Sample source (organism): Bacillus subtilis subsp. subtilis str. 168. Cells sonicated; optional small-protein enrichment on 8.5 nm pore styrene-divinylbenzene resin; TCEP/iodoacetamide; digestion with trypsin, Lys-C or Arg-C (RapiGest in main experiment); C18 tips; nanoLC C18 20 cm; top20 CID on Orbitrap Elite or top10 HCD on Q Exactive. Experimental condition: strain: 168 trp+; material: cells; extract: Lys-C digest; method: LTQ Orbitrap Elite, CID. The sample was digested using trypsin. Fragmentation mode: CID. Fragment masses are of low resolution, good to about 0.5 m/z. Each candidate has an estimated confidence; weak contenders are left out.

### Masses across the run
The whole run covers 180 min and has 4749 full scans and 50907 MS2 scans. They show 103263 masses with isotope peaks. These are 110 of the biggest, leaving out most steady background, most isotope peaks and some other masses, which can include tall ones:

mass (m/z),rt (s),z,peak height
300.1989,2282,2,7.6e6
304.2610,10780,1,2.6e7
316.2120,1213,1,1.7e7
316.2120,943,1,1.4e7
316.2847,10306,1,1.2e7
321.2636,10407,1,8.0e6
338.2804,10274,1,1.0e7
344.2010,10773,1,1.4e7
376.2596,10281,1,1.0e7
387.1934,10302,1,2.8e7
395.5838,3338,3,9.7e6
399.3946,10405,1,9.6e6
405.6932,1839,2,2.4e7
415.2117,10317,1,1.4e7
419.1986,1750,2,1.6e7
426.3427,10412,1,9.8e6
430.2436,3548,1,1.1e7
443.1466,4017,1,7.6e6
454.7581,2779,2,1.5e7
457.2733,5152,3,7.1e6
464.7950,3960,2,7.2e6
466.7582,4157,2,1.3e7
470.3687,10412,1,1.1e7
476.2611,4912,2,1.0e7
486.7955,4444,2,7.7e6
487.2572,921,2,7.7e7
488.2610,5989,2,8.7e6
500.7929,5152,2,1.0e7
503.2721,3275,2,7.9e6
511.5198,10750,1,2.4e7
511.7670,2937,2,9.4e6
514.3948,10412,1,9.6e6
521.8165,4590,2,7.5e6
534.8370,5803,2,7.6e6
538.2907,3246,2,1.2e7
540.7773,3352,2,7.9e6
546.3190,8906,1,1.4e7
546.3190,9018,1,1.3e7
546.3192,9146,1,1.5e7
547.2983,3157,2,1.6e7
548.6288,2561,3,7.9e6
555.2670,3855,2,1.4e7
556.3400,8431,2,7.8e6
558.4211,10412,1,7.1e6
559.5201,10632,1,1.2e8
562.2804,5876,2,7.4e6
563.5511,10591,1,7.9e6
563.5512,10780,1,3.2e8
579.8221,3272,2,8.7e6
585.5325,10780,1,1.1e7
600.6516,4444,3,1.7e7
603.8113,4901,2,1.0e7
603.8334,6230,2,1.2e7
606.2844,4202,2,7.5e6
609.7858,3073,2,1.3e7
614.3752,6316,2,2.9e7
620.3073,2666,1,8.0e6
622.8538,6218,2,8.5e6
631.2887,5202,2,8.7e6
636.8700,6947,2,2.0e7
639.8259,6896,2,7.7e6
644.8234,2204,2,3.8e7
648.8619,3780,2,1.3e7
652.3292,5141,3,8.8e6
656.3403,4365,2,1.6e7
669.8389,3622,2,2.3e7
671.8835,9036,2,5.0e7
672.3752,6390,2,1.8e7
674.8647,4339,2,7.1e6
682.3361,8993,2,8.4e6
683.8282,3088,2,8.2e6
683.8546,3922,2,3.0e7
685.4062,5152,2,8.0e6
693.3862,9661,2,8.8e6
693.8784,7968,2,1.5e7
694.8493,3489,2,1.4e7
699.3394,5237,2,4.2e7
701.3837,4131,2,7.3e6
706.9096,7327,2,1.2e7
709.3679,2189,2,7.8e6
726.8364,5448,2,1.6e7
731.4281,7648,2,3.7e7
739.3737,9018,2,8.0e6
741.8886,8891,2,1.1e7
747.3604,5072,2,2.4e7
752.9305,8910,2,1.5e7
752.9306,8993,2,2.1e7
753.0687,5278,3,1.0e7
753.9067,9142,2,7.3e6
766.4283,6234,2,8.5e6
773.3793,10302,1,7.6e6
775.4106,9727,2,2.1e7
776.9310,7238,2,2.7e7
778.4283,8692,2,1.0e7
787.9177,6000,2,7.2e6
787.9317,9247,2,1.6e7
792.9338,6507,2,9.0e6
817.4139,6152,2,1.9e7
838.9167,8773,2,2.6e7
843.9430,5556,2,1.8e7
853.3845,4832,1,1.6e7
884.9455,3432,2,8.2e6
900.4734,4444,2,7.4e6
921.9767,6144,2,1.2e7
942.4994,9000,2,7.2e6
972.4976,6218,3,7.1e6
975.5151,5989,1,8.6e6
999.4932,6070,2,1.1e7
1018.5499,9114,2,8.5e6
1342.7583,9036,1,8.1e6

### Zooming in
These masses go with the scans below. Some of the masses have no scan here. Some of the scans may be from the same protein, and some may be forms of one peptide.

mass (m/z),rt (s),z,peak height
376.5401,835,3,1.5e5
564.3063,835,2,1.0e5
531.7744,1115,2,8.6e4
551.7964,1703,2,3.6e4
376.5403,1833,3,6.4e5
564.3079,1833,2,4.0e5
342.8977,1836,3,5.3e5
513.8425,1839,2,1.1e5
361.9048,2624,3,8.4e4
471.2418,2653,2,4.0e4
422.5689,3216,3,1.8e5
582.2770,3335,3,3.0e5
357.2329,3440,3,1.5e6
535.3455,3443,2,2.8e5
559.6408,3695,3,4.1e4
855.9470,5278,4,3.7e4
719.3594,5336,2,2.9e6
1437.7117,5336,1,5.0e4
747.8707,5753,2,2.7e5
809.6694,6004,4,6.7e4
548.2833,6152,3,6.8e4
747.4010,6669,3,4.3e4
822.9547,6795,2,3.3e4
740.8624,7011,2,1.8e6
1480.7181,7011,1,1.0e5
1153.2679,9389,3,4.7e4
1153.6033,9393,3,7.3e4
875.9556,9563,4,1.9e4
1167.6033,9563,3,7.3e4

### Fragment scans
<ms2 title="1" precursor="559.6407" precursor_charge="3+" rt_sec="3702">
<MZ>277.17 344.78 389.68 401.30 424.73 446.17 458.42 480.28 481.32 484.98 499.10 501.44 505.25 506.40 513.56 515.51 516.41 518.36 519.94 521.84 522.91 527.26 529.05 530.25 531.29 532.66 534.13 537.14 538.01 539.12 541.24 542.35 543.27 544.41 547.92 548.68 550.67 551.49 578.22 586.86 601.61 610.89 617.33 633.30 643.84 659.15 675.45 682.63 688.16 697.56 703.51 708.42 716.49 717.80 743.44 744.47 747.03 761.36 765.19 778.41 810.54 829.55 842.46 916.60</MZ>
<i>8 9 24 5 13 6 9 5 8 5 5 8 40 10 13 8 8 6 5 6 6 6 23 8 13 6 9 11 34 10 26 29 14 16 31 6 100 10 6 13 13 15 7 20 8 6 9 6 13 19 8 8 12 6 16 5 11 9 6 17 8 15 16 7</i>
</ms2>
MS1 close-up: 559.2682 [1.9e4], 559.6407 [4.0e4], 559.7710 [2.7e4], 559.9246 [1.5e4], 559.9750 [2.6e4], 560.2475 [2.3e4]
Likeliest peptide: LAVRYLLSQQGGESR
ID confidence: 99%
Other candidates: nothing close
Protein: 3-dehydroquinate dehydratase (yqhS, P54517)
Peak assignments: [(424.73, "y8++"), (481.32, "y9++"), (505.25, "y5"), (506.40, "y5 isotope"), (522.91, "b9++"), (538.01, "y10++"), (586.86, "b10++"), (633.30, "y6"), (643.84, "b12++"), (697.56, "y12++"), (708.42, "b13++"), (716.49, "b6"), (747.03, "y13++"), (761.36, "y7"), (829.55, "b7"), (916.60, "b8")]

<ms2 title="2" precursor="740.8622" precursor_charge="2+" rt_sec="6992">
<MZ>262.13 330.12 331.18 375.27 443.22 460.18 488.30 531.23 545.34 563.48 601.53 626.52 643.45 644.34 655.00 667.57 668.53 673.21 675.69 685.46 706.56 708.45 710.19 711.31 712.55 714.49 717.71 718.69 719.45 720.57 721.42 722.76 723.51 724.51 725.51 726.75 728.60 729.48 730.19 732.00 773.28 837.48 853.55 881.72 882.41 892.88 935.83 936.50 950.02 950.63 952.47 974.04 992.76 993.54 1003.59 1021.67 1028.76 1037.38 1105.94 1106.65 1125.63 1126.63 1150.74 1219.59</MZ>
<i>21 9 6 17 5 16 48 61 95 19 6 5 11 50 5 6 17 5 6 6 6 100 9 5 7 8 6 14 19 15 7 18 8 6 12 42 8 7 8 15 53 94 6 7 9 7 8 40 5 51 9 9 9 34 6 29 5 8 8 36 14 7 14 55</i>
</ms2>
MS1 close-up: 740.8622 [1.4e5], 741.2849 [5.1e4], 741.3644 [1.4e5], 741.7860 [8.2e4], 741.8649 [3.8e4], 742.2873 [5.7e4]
Likeliest peptide: [+43.0058]-SAEEALEYGLIDK
ID confidence: 90%
Other candidates: nothing close
Protein: ATP-dependent Clp protease proteolytic subunit (clpP, P80244)
Peak assignments: [(262.13, "y2"), (375.27, "y3"), (443.22, "b4-NH3"), (460.18, "b4"), (488.30, "y4"), (531.23, "b5"), (545.34, "y5"), (626.52, "b6-H2O"), (644.34, "b6"), (708.45, "y6"), (732.00, "p-H2O++"), (773.28, "b7"), (837.48, "y7"), (936.50, "b8"), (950.63, "y8"), (993.54, "b9"), (1003.59, "y9-H2O"), (1021.67, "y9"), (1106.65, "b10"), (1150.74, "y10"), (1219.59, "b11")]

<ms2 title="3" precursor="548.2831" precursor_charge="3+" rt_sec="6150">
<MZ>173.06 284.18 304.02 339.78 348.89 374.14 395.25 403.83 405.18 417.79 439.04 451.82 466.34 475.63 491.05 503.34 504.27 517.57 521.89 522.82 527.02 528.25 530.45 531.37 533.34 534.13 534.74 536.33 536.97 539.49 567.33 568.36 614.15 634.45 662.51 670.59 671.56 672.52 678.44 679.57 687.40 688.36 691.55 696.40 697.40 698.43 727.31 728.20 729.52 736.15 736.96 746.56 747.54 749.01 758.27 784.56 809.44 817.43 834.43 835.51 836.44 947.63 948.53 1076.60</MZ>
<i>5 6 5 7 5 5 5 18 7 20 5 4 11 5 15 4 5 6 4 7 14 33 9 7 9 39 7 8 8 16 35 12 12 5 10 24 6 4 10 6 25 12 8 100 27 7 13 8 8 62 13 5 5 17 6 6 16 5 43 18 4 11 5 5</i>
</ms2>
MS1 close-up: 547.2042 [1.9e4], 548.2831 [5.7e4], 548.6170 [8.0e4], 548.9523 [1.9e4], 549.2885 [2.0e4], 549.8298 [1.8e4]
Likeliest peptide: [+43.0058]-EMLRNFIETYRK
ID confidence: 90%
Other candidates: nothing close
Protein: Aminodeoxychorismate/anthranilate synthase component 2 (pabA, P28819)
Peak assignments: [(173.06, "b1"), (284.18, "y4++"), (304.02, "b2"), (348.89, "y5++"), (405.18, "y6++"), (417.79, "b6++"), (466.34, "y3"), (491.05, "y11+++"), (527.02, "y8-H2O++"), (567.33, "y4"), (568.36, "y4 isotope"), (614.15, "y9++"), (670.59, "y10++"), (678.44, "y5-H2O"), (687.40, "b5"), (688.36, "b5 isotope"), (696.40, "y5"), (697.40, "y5 isotope"), (736.15, "y11++"), (749.01, "b11++"), (809.44, "y6"), (817.43, "b6-NH3"), (834.43, "b6"), (835.51, "b6 isotope"), (947.63, "b7"), (948.53, "b7 isotope"), (1076.60, "b8")]

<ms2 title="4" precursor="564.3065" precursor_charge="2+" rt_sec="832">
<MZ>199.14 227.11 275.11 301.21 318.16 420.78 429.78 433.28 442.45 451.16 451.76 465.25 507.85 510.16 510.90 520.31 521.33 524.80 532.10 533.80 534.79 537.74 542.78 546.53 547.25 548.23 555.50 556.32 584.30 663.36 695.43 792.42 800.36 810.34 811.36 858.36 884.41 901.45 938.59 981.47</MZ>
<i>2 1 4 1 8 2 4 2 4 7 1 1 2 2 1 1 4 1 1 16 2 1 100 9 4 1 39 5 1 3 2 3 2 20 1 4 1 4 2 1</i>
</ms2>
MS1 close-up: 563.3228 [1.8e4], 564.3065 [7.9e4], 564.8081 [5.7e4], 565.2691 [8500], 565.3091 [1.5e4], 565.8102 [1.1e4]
Likeliest peptide: ILTHTEDK[+43.0058]K
ID confidence: 90%
Other candidates: nothing close
Protein: ATP-dependent Clp protease proteolytic subunit (clpP, P80244)
Peak assignments: [(318.16, "y2"), (451.16, "y7++"), (465.25, "b4"), (555.50, "p-H2O++"), (663.36, "y5"), (792.42, "b7-H2O"), (800.36, "y6"), (810.34, "b7"), (811.36, "b7 isotope"), (901.45, "y7"), (981.47, "b8")]

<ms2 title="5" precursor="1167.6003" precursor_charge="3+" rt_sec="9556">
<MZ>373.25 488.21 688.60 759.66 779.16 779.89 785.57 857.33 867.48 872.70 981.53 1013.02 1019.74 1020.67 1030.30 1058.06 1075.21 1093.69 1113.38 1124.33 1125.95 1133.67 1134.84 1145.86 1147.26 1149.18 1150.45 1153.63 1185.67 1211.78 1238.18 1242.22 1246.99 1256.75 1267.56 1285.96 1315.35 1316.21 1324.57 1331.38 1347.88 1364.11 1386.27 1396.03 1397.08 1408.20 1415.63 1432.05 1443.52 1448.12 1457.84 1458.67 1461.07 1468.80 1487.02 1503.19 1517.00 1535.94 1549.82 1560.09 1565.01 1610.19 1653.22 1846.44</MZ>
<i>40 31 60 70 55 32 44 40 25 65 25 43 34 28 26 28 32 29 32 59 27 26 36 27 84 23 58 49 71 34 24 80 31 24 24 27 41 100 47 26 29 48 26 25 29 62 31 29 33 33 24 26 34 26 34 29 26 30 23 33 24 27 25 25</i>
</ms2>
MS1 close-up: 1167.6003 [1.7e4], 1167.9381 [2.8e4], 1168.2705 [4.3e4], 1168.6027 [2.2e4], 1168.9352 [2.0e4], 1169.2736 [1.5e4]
Likeliest peptide: [+43.0058]-DRIIMLGSAIDDNVANSIVSQLLFLAAEDPEK
ID confidence: 30%
Other candidates: nothing close
Protein: ATP-dependent Clp protease proteolytic subunit (clpP, P80244), if the peptide is right
Peak assignments: [(373.25, "y3"), (488.21, "y4"), (688.60, "y6"), (759.66, "y7"), (779.16, "b14++"), (785.57, "b6"), (872.70, "y8"), (1019.74, "y9"), (1315.35, "b24++"), (1415.63, "y27++"), (1457.84, "b13"), (1458.67, "b13 isotope"), (1461.07, "y13"), (1560.09, "y14"), (1565.01, "b29++")]

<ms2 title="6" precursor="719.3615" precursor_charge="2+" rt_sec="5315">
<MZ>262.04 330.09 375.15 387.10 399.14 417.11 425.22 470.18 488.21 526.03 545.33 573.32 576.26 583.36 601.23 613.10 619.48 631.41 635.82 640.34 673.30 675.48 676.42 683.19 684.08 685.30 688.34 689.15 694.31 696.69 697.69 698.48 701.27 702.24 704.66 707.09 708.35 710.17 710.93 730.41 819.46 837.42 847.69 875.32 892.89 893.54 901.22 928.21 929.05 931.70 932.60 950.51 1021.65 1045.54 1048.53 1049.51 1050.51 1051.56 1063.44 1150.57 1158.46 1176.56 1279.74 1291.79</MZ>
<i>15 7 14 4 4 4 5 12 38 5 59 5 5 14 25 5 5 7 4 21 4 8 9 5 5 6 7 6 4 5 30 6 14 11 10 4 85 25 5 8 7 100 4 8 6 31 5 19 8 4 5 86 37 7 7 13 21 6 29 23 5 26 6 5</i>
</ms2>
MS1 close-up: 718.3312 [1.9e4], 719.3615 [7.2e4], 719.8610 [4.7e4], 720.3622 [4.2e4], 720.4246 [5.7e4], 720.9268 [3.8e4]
Against scan 2, this peptide measures about 43.00 Da lighter. Recurring here: that scan's y2, y3, y5, y6, y7, y8, y9 and y10. Shifted by that mass: that scan's b4 to 417.11, b6 to 601.23, b7 to 730.41, b8 to 893.54, b10 to 1063.44.
Likeliest peptide: SAEEALEYGLIDK
ID confidence: 99%
Other candidates: nothing close
Protein: ATP-dependent Clp protease proteolytic subunit (clpP, P80244)
Peak assignments: [(262.04, "y2"), (375.15, "y3"), (399.14, "b4-H2O"), (417.11, "b4"), (470.18, "b5-H2O"), (488.21, "b5 or y4"), (545.33, "y5"), (573.32, "a6"), (583.36, "b6-H2O"), (601.23, "b6"), (640.34, "y11++"), (708.35, "y6"), (710.17, "p-H2O++"), (730.41, "b7"), (819.46, "y7-H2O"), (837.42, "y7"), (875.32, "b8-H2O"), (893.54, "b8"), (950.51, "y8"), (1021.65, "y9"), (1045.54, "b10-H2O"), (1063.44, "b10"), (1150.57, "y10"), (1158.46, "b11-H2O"), (1176.56, "b11"), (1279.74, "y11")]

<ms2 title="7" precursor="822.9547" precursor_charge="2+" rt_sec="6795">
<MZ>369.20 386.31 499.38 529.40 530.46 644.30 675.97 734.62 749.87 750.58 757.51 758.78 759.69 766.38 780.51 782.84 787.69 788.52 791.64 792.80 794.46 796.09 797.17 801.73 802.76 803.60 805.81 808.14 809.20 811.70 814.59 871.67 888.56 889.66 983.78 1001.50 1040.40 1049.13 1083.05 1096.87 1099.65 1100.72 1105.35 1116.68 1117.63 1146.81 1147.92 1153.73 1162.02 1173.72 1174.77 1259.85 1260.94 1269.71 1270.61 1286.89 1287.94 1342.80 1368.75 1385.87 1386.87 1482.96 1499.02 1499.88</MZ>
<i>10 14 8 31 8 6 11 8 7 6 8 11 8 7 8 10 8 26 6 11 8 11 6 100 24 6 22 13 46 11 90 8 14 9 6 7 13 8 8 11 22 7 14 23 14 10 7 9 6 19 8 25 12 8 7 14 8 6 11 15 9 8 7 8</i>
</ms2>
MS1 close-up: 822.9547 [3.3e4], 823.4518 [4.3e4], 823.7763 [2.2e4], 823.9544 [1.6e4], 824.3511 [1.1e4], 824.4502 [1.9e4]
Likeliest peptide: [+43.0058]-RADLPYEIDGIVIK
ID confidence: 70%
Other candidates: nothing close
Protein: DNA ligase (ligA, O31498), if the peptide is right
Peak assignments: [(369.20, "b3-NH3"), (386.31, "b3"), (499.38, "b4"), (529.40, "y5"), (530.46, "y5 isotope"), (757.51, "y7"), (871.67, "b7-NH3"), (888.56, "b7"), (889.66, "b7 isotope"), (1001.50, "b8"), (1099.65, "b9-NH3"), (1100.72, "b9-NH3 isotope"), (1116.68, "b9"), (1117.63, "b9 isotope"), (1146.81, "y10"), (1147.92, "y10 isotope"), (1173.72, "b10"), (1174.77, "b10 isotope"), (1259.85, "y11"), (1260.94, "y11 isotope"), (1269.71, "b11-NH3"), (1270.61, "b11-NH3 isotope"), (1286.89, "b11"), (1287.94, "b11 isotope"), (1368.75, "b12-NH3"), (1385.87, "b12"), (1386.87, "b12 isotope"), (1499.02, "b13"), (1499.88, "b13 isotope")]

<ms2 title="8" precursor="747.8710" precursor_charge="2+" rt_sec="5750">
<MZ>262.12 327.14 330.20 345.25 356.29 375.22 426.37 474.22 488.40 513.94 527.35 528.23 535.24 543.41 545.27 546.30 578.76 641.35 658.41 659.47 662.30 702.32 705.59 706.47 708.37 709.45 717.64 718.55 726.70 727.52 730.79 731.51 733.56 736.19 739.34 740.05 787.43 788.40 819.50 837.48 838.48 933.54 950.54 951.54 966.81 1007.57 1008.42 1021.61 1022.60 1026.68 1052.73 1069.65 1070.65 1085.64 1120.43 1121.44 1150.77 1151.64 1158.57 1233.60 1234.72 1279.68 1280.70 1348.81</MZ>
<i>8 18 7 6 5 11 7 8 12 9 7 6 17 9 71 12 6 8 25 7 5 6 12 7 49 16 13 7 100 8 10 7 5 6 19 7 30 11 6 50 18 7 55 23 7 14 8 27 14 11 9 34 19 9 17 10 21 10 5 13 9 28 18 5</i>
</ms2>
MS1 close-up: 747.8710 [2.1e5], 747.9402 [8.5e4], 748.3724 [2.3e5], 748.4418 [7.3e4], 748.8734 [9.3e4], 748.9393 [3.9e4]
Against scan 6, the neutral mass is about 57.02 Da heavier. The peaks in common include that scan's y2, y3, y6, y7, y8, y9, y10 and y11. Moved by the same mass: that scan's b4 to 474.22, b6 to 658.41, b7 to 787.43, b10 to 1120.43, b11 to 1233.60.
Likeliest peptide: [+57.0215]-SAEEALEYGLIDK
ID confidence: 65%
Other candidates: nothing close
Protein: ATP-dependent Clp protease proteolytic subunit (clpP, P80244), if the peptide is right
Peak assignments: [(262.12, "y2"), (327.14, "b3-H2O"), (345.25, "b3"), (375.22, "y3"), (474.22, "b4"), (488.40, "y4"), (545.27, "b5 or y5"), (641.35, "b6-NH3"), (658.41, "b6"), (659.47, "b6 isotope"), (708.37, "y6"), (709.45, "y6 isotope"), (787.43, "b7"), (788.40, "b7 isotope"), (819.50, "y7-H2O"), (837.48, "y7"), (838.48, "y7 isotope"), (933.54, "y8-NH3"), (950.54, "y8"), (951.54, "y8 isotope"), (1007.57, "b9"), (1008.42, "b9 isotope"), (1021.61, "y9"), (1022.60, "y9 isotope"), (1120.43, "b10"), (1121.44, "b10 isotope"), (1150.77, "y10"), (1151.64, "y10 isotope"), (1233.60, "b11"), (1234.72, "b11 isotope"), (1279.68, "y11"), (1280.70, "y11 isotope"), (1348.81, "b12")]

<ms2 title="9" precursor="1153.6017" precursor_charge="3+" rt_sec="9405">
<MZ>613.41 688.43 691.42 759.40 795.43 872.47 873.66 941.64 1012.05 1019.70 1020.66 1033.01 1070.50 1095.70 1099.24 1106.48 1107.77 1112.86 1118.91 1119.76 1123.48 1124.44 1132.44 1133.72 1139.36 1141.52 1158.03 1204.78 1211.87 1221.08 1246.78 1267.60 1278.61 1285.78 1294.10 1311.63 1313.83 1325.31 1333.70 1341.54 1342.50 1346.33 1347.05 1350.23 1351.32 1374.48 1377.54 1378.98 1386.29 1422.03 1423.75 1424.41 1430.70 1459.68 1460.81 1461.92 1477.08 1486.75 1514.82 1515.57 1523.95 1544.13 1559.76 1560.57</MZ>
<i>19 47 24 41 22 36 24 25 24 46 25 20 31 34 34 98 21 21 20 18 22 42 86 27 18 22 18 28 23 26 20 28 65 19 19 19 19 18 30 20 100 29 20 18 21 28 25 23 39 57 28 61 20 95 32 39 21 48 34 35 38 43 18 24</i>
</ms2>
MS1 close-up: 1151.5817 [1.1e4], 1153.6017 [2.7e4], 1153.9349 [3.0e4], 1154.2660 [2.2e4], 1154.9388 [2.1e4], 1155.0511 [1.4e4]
Likeliest peptide: DRIIMLGSAIDDNVANSIVSQLLFLAAEDPEK as its M+1 isotope
ID confidence: 50%
Other candidates: DRIIMLGSAIDDN[+0.9840]VANSIVSQLLFLAAEDPEK (15%); DRIIMLGSAIDDNVAN[+0.9840]SIVSQLLFLAAEDPEK (10%); DRIIMLGSAIDDNVANSIVSQ[+0.9840]LLFLAAEDPEK (5%)
Protein: ATP-dependent Clp protease proteolytic subunit (clpP, P80244)
Peak assignments under the best match: [(688.43, "y6"), (759.40, "y7"), (872.47, "y8"), (873.66, "y8 isotope"), (1019.70, "y9"), (1020.66, "y9 isotope"), (1070.50, "b10"), (1132.44, "y10"), (1294.10, "b24++"), (1559.76, "y14")]

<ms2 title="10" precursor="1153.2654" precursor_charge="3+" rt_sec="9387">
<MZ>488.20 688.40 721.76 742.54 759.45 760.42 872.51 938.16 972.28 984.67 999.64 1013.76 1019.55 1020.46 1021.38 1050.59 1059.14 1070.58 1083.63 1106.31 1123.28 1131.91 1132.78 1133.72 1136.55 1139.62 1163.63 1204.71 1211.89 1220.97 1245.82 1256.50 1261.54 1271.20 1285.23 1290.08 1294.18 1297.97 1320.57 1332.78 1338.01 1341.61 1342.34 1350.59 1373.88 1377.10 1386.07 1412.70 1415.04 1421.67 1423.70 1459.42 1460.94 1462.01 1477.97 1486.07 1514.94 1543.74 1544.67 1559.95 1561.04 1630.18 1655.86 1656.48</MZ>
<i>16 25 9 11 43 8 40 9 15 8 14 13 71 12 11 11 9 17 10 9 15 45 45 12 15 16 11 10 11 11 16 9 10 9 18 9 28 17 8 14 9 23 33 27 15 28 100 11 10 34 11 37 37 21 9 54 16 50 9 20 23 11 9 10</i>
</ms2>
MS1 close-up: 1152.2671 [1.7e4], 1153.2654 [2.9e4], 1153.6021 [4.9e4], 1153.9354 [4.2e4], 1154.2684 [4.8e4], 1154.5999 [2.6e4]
Likeliest peptide: DRIIMLGSAIDDNVANSIVSQLLFLAAEDPEK
ID confidence: 99%
Other candidates: nothing close
Protein: ATP-dependent Clp protease proteolytic subunit (clpP, P80244)
Peak assignments: [(488.20, "y4"), (688.40, "y6"), (742.54, "b6"), (759.45, "y7"), (760.42, "y7 isotope"), (872.51, "y8"), (999.64, "b19++"), (1013.76, "y19-H2O++"), (1019.55, "y9"), (1020.46, "y9 isotope"), (1070.58, "b10 or y20-H2O++"), (1132.78, "y10"), (1133.72, "y10 isotope"), (1163.63, "b22++"), (1245.82, "y11"), (1350.59, "b25++"), (1373.88, "y12"), (1386.07, "b26++"), (1421.67, "b27++"), (1460.94, "y13"), (1462.01, "y13 isotope"), (1486.07, "b28++"), (1543.74, "b29++"), (1559.95, "y14"), (1561.04, "y14 isotope"), (1656.48, "b31++")]

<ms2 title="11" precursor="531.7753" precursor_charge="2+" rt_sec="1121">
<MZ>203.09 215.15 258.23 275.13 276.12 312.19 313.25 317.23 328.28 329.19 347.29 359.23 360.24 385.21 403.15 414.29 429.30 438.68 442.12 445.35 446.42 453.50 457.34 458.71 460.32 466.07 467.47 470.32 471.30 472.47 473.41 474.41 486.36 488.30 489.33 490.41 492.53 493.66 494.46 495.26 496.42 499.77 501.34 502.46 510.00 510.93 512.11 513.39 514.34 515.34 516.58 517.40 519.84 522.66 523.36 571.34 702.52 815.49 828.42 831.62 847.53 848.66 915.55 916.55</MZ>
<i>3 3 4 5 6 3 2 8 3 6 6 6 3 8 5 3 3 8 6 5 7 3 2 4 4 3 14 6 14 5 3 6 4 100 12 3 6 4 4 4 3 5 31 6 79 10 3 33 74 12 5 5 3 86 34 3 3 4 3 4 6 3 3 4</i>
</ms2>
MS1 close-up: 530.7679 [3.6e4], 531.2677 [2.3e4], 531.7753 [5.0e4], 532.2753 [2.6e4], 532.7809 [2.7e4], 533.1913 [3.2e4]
Likeliest peptide: unknown

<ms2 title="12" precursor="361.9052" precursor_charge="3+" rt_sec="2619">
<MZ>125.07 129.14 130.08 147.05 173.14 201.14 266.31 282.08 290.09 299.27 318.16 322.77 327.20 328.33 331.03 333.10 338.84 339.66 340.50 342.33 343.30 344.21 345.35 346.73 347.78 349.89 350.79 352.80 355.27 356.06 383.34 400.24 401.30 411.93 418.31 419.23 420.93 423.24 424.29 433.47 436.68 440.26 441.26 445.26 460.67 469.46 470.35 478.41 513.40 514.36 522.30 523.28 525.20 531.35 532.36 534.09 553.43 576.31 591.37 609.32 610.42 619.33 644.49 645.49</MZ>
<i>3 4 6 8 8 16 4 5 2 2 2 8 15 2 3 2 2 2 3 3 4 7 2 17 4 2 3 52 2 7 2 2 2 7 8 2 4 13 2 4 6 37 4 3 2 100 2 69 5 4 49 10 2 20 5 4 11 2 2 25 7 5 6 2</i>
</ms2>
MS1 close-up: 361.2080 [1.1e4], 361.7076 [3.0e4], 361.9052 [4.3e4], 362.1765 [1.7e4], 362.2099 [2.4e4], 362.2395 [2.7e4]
Likeliest peptide: [+57.0215]-RILLLRDK
ID confidence: 70%
Other candidates: nothing close
Protein: ATP-dependent Clp protease proteolytic subunit (clpP, P80244), if the peptide is right
Peak assignments: [(147.05, "y1"), (327.20, "b2"), (418.31, "y3"), (419.23, "y3 isotope"), (423.24, "b3-NH3"), (424.29, "b3-NH3 isotope"), (440.26, "b3"), (441.26, "b3 isotope"), (469.46, "b7++"), (531.35, "y4"), (532.36, "y4 isotope"), (553.43, "b4"), (644.49, "y5"), (645.49, "y5 isotope")]

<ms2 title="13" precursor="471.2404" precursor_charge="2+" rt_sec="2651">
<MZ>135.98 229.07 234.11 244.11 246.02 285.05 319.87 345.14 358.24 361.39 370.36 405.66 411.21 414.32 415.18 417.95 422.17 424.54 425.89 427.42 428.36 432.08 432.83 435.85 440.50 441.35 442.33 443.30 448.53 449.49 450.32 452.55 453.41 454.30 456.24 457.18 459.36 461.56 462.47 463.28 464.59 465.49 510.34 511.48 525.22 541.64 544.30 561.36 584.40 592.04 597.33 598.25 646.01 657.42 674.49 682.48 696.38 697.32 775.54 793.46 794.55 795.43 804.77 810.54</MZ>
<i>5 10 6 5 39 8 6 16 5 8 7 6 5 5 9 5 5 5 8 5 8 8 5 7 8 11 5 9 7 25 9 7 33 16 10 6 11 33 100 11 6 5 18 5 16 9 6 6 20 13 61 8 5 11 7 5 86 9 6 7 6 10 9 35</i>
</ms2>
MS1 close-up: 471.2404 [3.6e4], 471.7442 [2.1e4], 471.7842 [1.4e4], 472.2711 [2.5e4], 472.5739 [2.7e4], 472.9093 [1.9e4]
Likeliest peptide: MNVSYLSK
ID confidence: 99%
Other candidates: nothing close
Protein: Uncharacterized protein YppF (yppF, P50834)
Peak assignments: [(229.07, "b2-NH3"), (234.11, "y2"), (246.02, "b2"), (345.14, "b3"), (415.18, "b4-NH3"), (432.08, "b4"), (462.47, "p-H2O++"), (510.34, "y4"), (511.48, "y4 isotope"), (597.33, "y5"), (598.25, "y5 isotope"), (696.38, "y6"), (697.32, "y6 isotope"), (793.46, "y7-NH3"), (795.43, "b7"), (810.54, "y7")]

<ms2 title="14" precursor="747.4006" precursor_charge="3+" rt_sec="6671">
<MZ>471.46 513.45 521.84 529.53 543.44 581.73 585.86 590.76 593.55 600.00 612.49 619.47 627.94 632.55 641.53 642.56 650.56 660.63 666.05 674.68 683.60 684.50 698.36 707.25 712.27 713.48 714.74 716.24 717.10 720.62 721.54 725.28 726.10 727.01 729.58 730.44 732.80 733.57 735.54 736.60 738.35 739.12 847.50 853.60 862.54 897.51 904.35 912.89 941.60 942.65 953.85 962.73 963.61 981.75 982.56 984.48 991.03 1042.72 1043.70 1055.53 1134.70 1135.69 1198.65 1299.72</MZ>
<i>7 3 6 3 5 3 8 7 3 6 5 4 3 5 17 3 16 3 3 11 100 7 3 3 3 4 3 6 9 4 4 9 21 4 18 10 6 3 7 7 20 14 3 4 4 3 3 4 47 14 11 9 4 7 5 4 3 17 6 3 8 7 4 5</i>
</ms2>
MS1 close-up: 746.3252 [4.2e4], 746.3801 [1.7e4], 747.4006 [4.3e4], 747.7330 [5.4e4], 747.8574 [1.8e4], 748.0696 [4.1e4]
Likeliest peptide: no peptide assigned

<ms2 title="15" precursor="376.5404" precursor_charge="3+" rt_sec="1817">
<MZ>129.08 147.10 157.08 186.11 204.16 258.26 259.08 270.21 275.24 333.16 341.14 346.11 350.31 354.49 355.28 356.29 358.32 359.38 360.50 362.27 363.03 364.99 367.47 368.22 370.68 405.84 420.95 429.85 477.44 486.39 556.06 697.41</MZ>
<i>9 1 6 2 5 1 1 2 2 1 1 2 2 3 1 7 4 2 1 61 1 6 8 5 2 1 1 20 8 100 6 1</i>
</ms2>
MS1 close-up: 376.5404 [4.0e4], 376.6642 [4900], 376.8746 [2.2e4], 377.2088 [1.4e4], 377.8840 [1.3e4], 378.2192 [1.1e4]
Likeliest peptide: [+43.0058]-ILTHTEDKK
ID confidence: 85%
Other candidates: nothing close
Protein: ATP-dependent Clp protease proteolytic subunit (clpP, P80244)
Peak assignments: [(129.08, "a1 or y1-H2O"), (157.08, "b1"), (275.24, "y2"), (429.85, "y7++"), (477.44, "y8-H2O++"), (486.39, "y8++")]

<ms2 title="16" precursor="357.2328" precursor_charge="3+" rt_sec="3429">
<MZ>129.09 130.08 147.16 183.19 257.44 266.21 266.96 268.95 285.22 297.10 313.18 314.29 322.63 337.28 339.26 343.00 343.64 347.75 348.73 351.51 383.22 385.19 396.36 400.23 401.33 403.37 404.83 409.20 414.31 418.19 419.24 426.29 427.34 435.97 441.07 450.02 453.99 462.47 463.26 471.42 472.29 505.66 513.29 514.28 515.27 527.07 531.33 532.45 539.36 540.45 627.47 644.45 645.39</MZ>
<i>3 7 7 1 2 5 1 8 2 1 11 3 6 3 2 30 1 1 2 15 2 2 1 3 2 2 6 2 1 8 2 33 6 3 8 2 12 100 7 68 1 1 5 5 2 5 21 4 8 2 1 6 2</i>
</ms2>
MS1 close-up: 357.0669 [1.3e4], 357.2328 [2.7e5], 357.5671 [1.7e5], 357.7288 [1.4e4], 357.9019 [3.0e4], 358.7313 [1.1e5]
Likeliest peptide: [+43.0058]-RILLLRDK
ID confidence: 90%
Other candidates: nothing close
Protein: ATP-dependent Clp protease proteolytic subunit (clpP, P80244)
Peak assignments: [(129.09, "y1-H2O"), (130.08, "y1-NH3"), (147.16, "y1"), (266.21, "y4++"), (313.18, "b2"), (322.63, "y5++"), (351.51, "p-H2O+++"), (400.23, "y3-H2O"), (404.83, "b6++"), (418.19, "y3"), (419.24, "y3 isotope"), (426.29, "b3"), (427.34, "b3 isotope"), (435.97, "y7++"), (453.99, "b7-NH3++"), (462.47, "b7++"), (513.29, "y4-H2O"), (531.33, "y4"), (532.45, "y4 isotope"), (539.36, "b4"), (540.45, "b4 isotope"), (644.45, "y5"), (645.39, "y5 isotope")]

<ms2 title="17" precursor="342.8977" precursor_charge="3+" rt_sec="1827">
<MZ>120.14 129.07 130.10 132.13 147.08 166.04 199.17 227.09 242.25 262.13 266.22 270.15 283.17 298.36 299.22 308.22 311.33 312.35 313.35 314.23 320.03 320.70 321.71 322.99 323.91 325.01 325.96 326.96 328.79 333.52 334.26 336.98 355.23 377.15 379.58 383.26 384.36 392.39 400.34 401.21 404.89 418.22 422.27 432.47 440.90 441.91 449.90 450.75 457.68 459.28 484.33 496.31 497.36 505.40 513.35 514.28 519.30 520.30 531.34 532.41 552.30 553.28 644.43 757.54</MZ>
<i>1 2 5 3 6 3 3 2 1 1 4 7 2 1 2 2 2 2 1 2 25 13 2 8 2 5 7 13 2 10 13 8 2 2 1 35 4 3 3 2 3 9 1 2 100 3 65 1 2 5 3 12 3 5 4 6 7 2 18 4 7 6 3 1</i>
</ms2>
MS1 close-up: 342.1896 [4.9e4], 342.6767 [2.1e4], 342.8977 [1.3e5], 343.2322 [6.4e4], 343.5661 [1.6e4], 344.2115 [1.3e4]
Relative to scan 16, this peptide measures about 43.01 Da lighter. The peaks in common include that scan's y1, y3, y4, y4++, y5 and y5++. Moved by the same mass, divided by the ion's charge: scan 16's b2 to 270.15, b4 to 496.31, b7++ to 440.90.
Likeliest peptide: RILLLRDK
ID confidence: 99%
Other candidates: nothing close
Protein: ATP-dependent Clp protease proteolytic subunit (clpP, P80244)
Peak assignments: [(130.10, "y1-NH3"), (147.08, "y1"), (266.22, "y4++"), (270.15, "b2"), (322.99, "y5++"), (336.98, "p-H2O+++"), (355.23, "a3"), (383.26, "b3 or b6++"), (418.22, "y3"), (440.90, "b7++"), (496.31, "b4"), (497.36, "b4 isotope"), (514.28, "y4-NH3"), (531.34, "y4"), (532.41, "y4 isotope"), (644.43, "y5")]

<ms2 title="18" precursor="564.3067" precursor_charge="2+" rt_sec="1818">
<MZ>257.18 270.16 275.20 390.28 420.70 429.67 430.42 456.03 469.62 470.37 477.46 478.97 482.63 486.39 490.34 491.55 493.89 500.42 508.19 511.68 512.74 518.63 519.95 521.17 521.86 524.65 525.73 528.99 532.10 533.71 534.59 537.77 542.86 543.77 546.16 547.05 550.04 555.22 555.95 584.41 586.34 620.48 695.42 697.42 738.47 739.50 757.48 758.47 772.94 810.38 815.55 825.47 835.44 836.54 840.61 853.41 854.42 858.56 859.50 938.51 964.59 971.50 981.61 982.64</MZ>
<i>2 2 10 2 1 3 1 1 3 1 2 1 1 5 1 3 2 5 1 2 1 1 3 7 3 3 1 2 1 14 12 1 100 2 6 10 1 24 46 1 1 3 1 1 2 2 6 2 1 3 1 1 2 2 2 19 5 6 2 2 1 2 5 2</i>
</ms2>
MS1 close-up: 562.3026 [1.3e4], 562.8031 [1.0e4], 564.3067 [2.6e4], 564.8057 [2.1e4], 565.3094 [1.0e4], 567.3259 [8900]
Likeliest peptide: [+43.0058]-ILTHTEDKK
ID confidence: 90%
Other candidates: nothing close
Protein: ATP-dependent Clp protease proteolytic subunit (clpP, P80244)
Peak assignments: [(275.20, "y2"), (390.28, "y3"), (486.39, "y8++"), (555.22, "p-H2O++"), (620.48, "y5"), (738.47, "b6"), (757.48, "y6"), (758.47, "y6 isotope"), (853.41, "b7"), (854.42, "b7 isotope"), (858.56, "y7"), (859.50, "y7 isotope"), (981.61, "b8"), (982.64, "b8 isotope")]

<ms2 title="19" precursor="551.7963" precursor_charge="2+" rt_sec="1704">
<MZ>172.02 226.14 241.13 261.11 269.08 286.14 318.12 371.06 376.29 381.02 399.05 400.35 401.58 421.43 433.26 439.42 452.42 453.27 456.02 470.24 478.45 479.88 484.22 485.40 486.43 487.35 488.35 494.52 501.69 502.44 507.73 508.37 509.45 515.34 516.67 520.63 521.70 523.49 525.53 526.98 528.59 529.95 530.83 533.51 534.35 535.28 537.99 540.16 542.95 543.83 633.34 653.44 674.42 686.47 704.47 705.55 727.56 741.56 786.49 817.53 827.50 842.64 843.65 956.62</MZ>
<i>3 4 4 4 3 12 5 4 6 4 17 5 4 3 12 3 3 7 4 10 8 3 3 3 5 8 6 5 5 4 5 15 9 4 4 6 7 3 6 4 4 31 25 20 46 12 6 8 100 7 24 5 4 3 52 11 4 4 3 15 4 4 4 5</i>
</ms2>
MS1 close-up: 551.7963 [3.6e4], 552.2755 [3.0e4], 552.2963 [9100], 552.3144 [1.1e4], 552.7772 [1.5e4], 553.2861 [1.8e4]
Likeliest peptide: NGNIASLGTQK
ID confidence: 99%
Other candidates: nothing close
Protein: Gluconate permease (gntP, P12012)
Peak assignments: [(172.02, "b2"), (269.08, "b3-NH3"), (286.14, "b3"), (376.29, "y3"), (399.05, "b4"), (433.26, "y4"), (453.27, "b5-NH3"), (470.24, "b5"), (542.95, "p-H2O++"), (633.34, "y6"), (653.44, "b7-NH3"), (686.47, "y7-H2O"), (704.47, "y7"), (705.55, "y7 isotope"), (817.53, "y8"), (956.62, "b10")]

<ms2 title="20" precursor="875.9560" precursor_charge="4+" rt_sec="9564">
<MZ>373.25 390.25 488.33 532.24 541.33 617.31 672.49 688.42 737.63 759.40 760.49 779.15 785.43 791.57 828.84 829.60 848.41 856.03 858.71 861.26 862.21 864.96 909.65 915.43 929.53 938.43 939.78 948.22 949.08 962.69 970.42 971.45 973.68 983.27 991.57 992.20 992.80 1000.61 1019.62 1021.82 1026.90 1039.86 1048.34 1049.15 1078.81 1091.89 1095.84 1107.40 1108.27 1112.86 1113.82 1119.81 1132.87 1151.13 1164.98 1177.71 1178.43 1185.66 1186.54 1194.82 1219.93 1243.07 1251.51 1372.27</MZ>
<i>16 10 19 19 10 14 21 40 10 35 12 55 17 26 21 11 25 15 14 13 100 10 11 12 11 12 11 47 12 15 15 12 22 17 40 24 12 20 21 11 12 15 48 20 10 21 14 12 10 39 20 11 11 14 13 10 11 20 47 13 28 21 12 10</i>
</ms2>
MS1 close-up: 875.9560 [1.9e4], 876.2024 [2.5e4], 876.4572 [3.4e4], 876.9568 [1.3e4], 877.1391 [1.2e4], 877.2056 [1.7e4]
Against scan 10, this peptide measures about 43.02 Da heavier. Recurring here: scan 10's y4, y6, y7 and y9. Moved by the same mass: that scan's b6 to 785.43.
Likeliest peptide: [+43.0058]-DRIIMLGSAIDDNVANSIVSQLLFLAAEDPEK
ID confidence: 85%
Other candidates: nothing close
Protein: ATP-dependent Clp protease proteolytic subunit (clpP, P80244)
Peak assignments: [(373.25, "y3"), (488.33, "y4"), (541.33, "b4"), (617.31, "y5"), (672.49, "b5 or b12++"), (688.42, "y6"), (759.40, "y7"), (760.49, "y7 isotope"), (779.15, "b14++"), (785.43, "b6"), (929.53, "b8"), (962.69, "b18-H2O++"), (1000.61, "b9"), (1019.62, "y9"), (1119.81, "b21-H2O++"), (1194.82, "y22++"), (1251.51, "y23++")]

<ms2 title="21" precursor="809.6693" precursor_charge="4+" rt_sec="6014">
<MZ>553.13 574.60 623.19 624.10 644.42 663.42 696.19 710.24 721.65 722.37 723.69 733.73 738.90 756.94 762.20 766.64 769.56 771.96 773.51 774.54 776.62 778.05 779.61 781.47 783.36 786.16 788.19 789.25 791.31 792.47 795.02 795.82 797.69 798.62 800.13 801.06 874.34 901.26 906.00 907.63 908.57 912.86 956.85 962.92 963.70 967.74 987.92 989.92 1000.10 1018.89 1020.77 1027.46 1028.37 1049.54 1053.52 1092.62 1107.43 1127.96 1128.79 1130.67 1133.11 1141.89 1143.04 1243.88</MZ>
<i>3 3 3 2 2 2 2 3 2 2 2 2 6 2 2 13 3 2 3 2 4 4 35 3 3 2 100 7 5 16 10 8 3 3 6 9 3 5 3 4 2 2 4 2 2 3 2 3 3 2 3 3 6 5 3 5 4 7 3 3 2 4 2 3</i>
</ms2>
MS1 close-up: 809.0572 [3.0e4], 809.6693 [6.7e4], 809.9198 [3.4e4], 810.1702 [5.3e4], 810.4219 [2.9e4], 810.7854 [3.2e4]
Likeliest peptide: unidentified

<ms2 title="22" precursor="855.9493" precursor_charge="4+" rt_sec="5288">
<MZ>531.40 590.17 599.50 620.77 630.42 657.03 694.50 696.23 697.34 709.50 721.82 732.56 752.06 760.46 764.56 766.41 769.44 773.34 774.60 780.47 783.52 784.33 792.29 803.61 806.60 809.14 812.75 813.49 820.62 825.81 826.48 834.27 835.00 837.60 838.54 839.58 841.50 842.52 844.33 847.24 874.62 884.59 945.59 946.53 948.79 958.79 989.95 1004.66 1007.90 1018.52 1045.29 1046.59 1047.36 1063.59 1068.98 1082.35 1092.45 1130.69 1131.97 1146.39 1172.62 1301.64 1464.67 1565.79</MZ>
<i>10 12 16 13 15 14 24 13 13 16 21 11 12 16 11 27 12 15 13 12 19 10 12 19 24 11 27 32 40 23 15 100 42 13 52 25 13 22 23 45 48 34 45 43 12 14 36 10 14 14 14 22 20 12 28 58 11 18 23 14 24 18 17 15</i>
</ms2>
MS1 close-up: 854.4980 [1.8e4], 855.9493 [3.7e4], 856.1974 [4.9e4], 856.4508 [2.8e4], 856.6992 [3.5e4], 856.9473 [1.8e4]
Likeliest peptide: GK[+43.0058]RYALPNSEVMIHQPLGGAQGQATEIEIAAK
ID confidence: 40%
Other candidates: [+43.0058]-GKRYALPNSEVMIHQPLGGAQGQATEIEIAAK (30%)
Protein: ATP-dependent Clp protease proteolytic subunit (clpP, P80244), if the peptide is right
Peak assignments under the best match: [(531.40, "y5"), (721.82, "y21+++ or b20+++"), (732.56, "b6"), (752.06, "b13++"), (764.56, "b21+++"), (773.34, "y7"), (820.62, "b14++"), (874.62, "y8"), (884.59, "b15++"), (945.59, "y9"), (989.95, "b17++"), (1018.52, "b18++"), (1046.59, "b19++"), (1082.35, "y21++ or b20++"), (1092.45, "b31+++"), (1130.69, "y11"), (1131.97, "y22++"), (1146.39, "b21++")]

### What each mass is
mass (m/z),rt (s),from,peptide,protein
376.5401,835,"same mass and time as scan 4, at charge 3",ILTHTEDK[+43.0058]K,clpP
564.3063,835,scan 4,ILTHTEDK[+43.0058]K,clpP
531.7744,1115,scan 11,unlabelled,-
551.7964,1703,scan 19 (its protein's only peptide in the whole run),NGNIASLGTQK,gntP (rests on one peptide)
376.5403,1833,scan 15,[+43.0058]-ILTHTEDKK,clpP
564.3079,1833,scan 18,[+43.0058]-ILTHTEDKK,clpP
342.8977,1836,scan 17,RILLLRDK,clpP
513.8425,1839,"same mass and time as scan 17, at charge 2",RILLLRDK,clpP
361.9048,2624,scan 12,[+57.0215]-RILLLRDK (uncertain),"clpP, if the peptide is right"
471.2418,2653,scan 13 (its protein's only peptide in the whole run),MNVSYLSK,yppF (rests on one peptide)
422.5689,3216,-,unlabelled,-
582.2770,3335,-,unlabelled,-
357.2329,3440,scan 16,[+43.0058]-RILLLRDK,clpP
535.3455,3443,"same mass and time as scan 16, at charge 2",[+43.0058]-RILLLRDK,clpP
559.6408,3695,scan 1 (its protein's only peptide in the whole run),LAVRYLLSQQGGESR,yqhS (rests on one peptide)
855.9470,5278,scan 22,GK[+43.0058]RYALPNSEVMIHQPLGGAQGQATEIEIAAK (only a guess),"clpP, if the peptide is right"
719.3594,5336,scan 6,SAEEALEYGLIDK,clpP
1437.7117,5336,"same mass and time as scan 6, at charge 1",SAEEALEYGLIDK,clpP
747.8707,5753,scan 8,[+57.0215]-SAEEALEYGLIDK (uncertain),"clpP, if the peptide is right"
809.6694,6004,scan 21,unlabelled,-
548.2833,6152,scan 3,[+43.0058]-EMLRNFIETYRK,pabA
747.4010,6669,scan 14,unlabelled,-
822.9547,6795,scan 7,[+43.0058]-RADLPYEIDGIVIK (uncertain),"ligA, if the peptide is right"
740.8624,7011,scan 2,[+43.0058]-SAEEALEYGLIDK,clpP
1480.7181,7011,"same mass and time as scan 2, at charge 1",[+43.0058]-SAEEALEYGLIDK,clpP
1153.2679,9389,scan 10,DRIIMLGSAIDDNVANSIVSQLLFLAAEDPEK,clpP
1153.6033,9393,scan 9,DRIIMLGSAIDDNVANSIVSQLLFLAAEDPEK as its M+1 isotope (modification uncertain),clpP
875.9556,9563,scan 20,[+43.0058]-DRIIMLGSAIDDNVANSIVSQLLFLAAEDPEK,clpP
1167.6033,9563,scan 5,[+43.0058]-DRIIMLGSAIDDNVANSIVSQLLFLAAEDPEK (only a guess),"clpP, if the peptide is right"

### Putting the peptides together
- Scans 2, 4, 6, 9, 10, 15, 16, 17, 18 and 20: 4 peptides of ATP-dependent Clp protease proteolytic subunit (clpP, P80244). These scans cover residues 27-58, 142-149 and 176-197 of its 197 residues. Scans 5, 8, 12 and 22 may belong here too.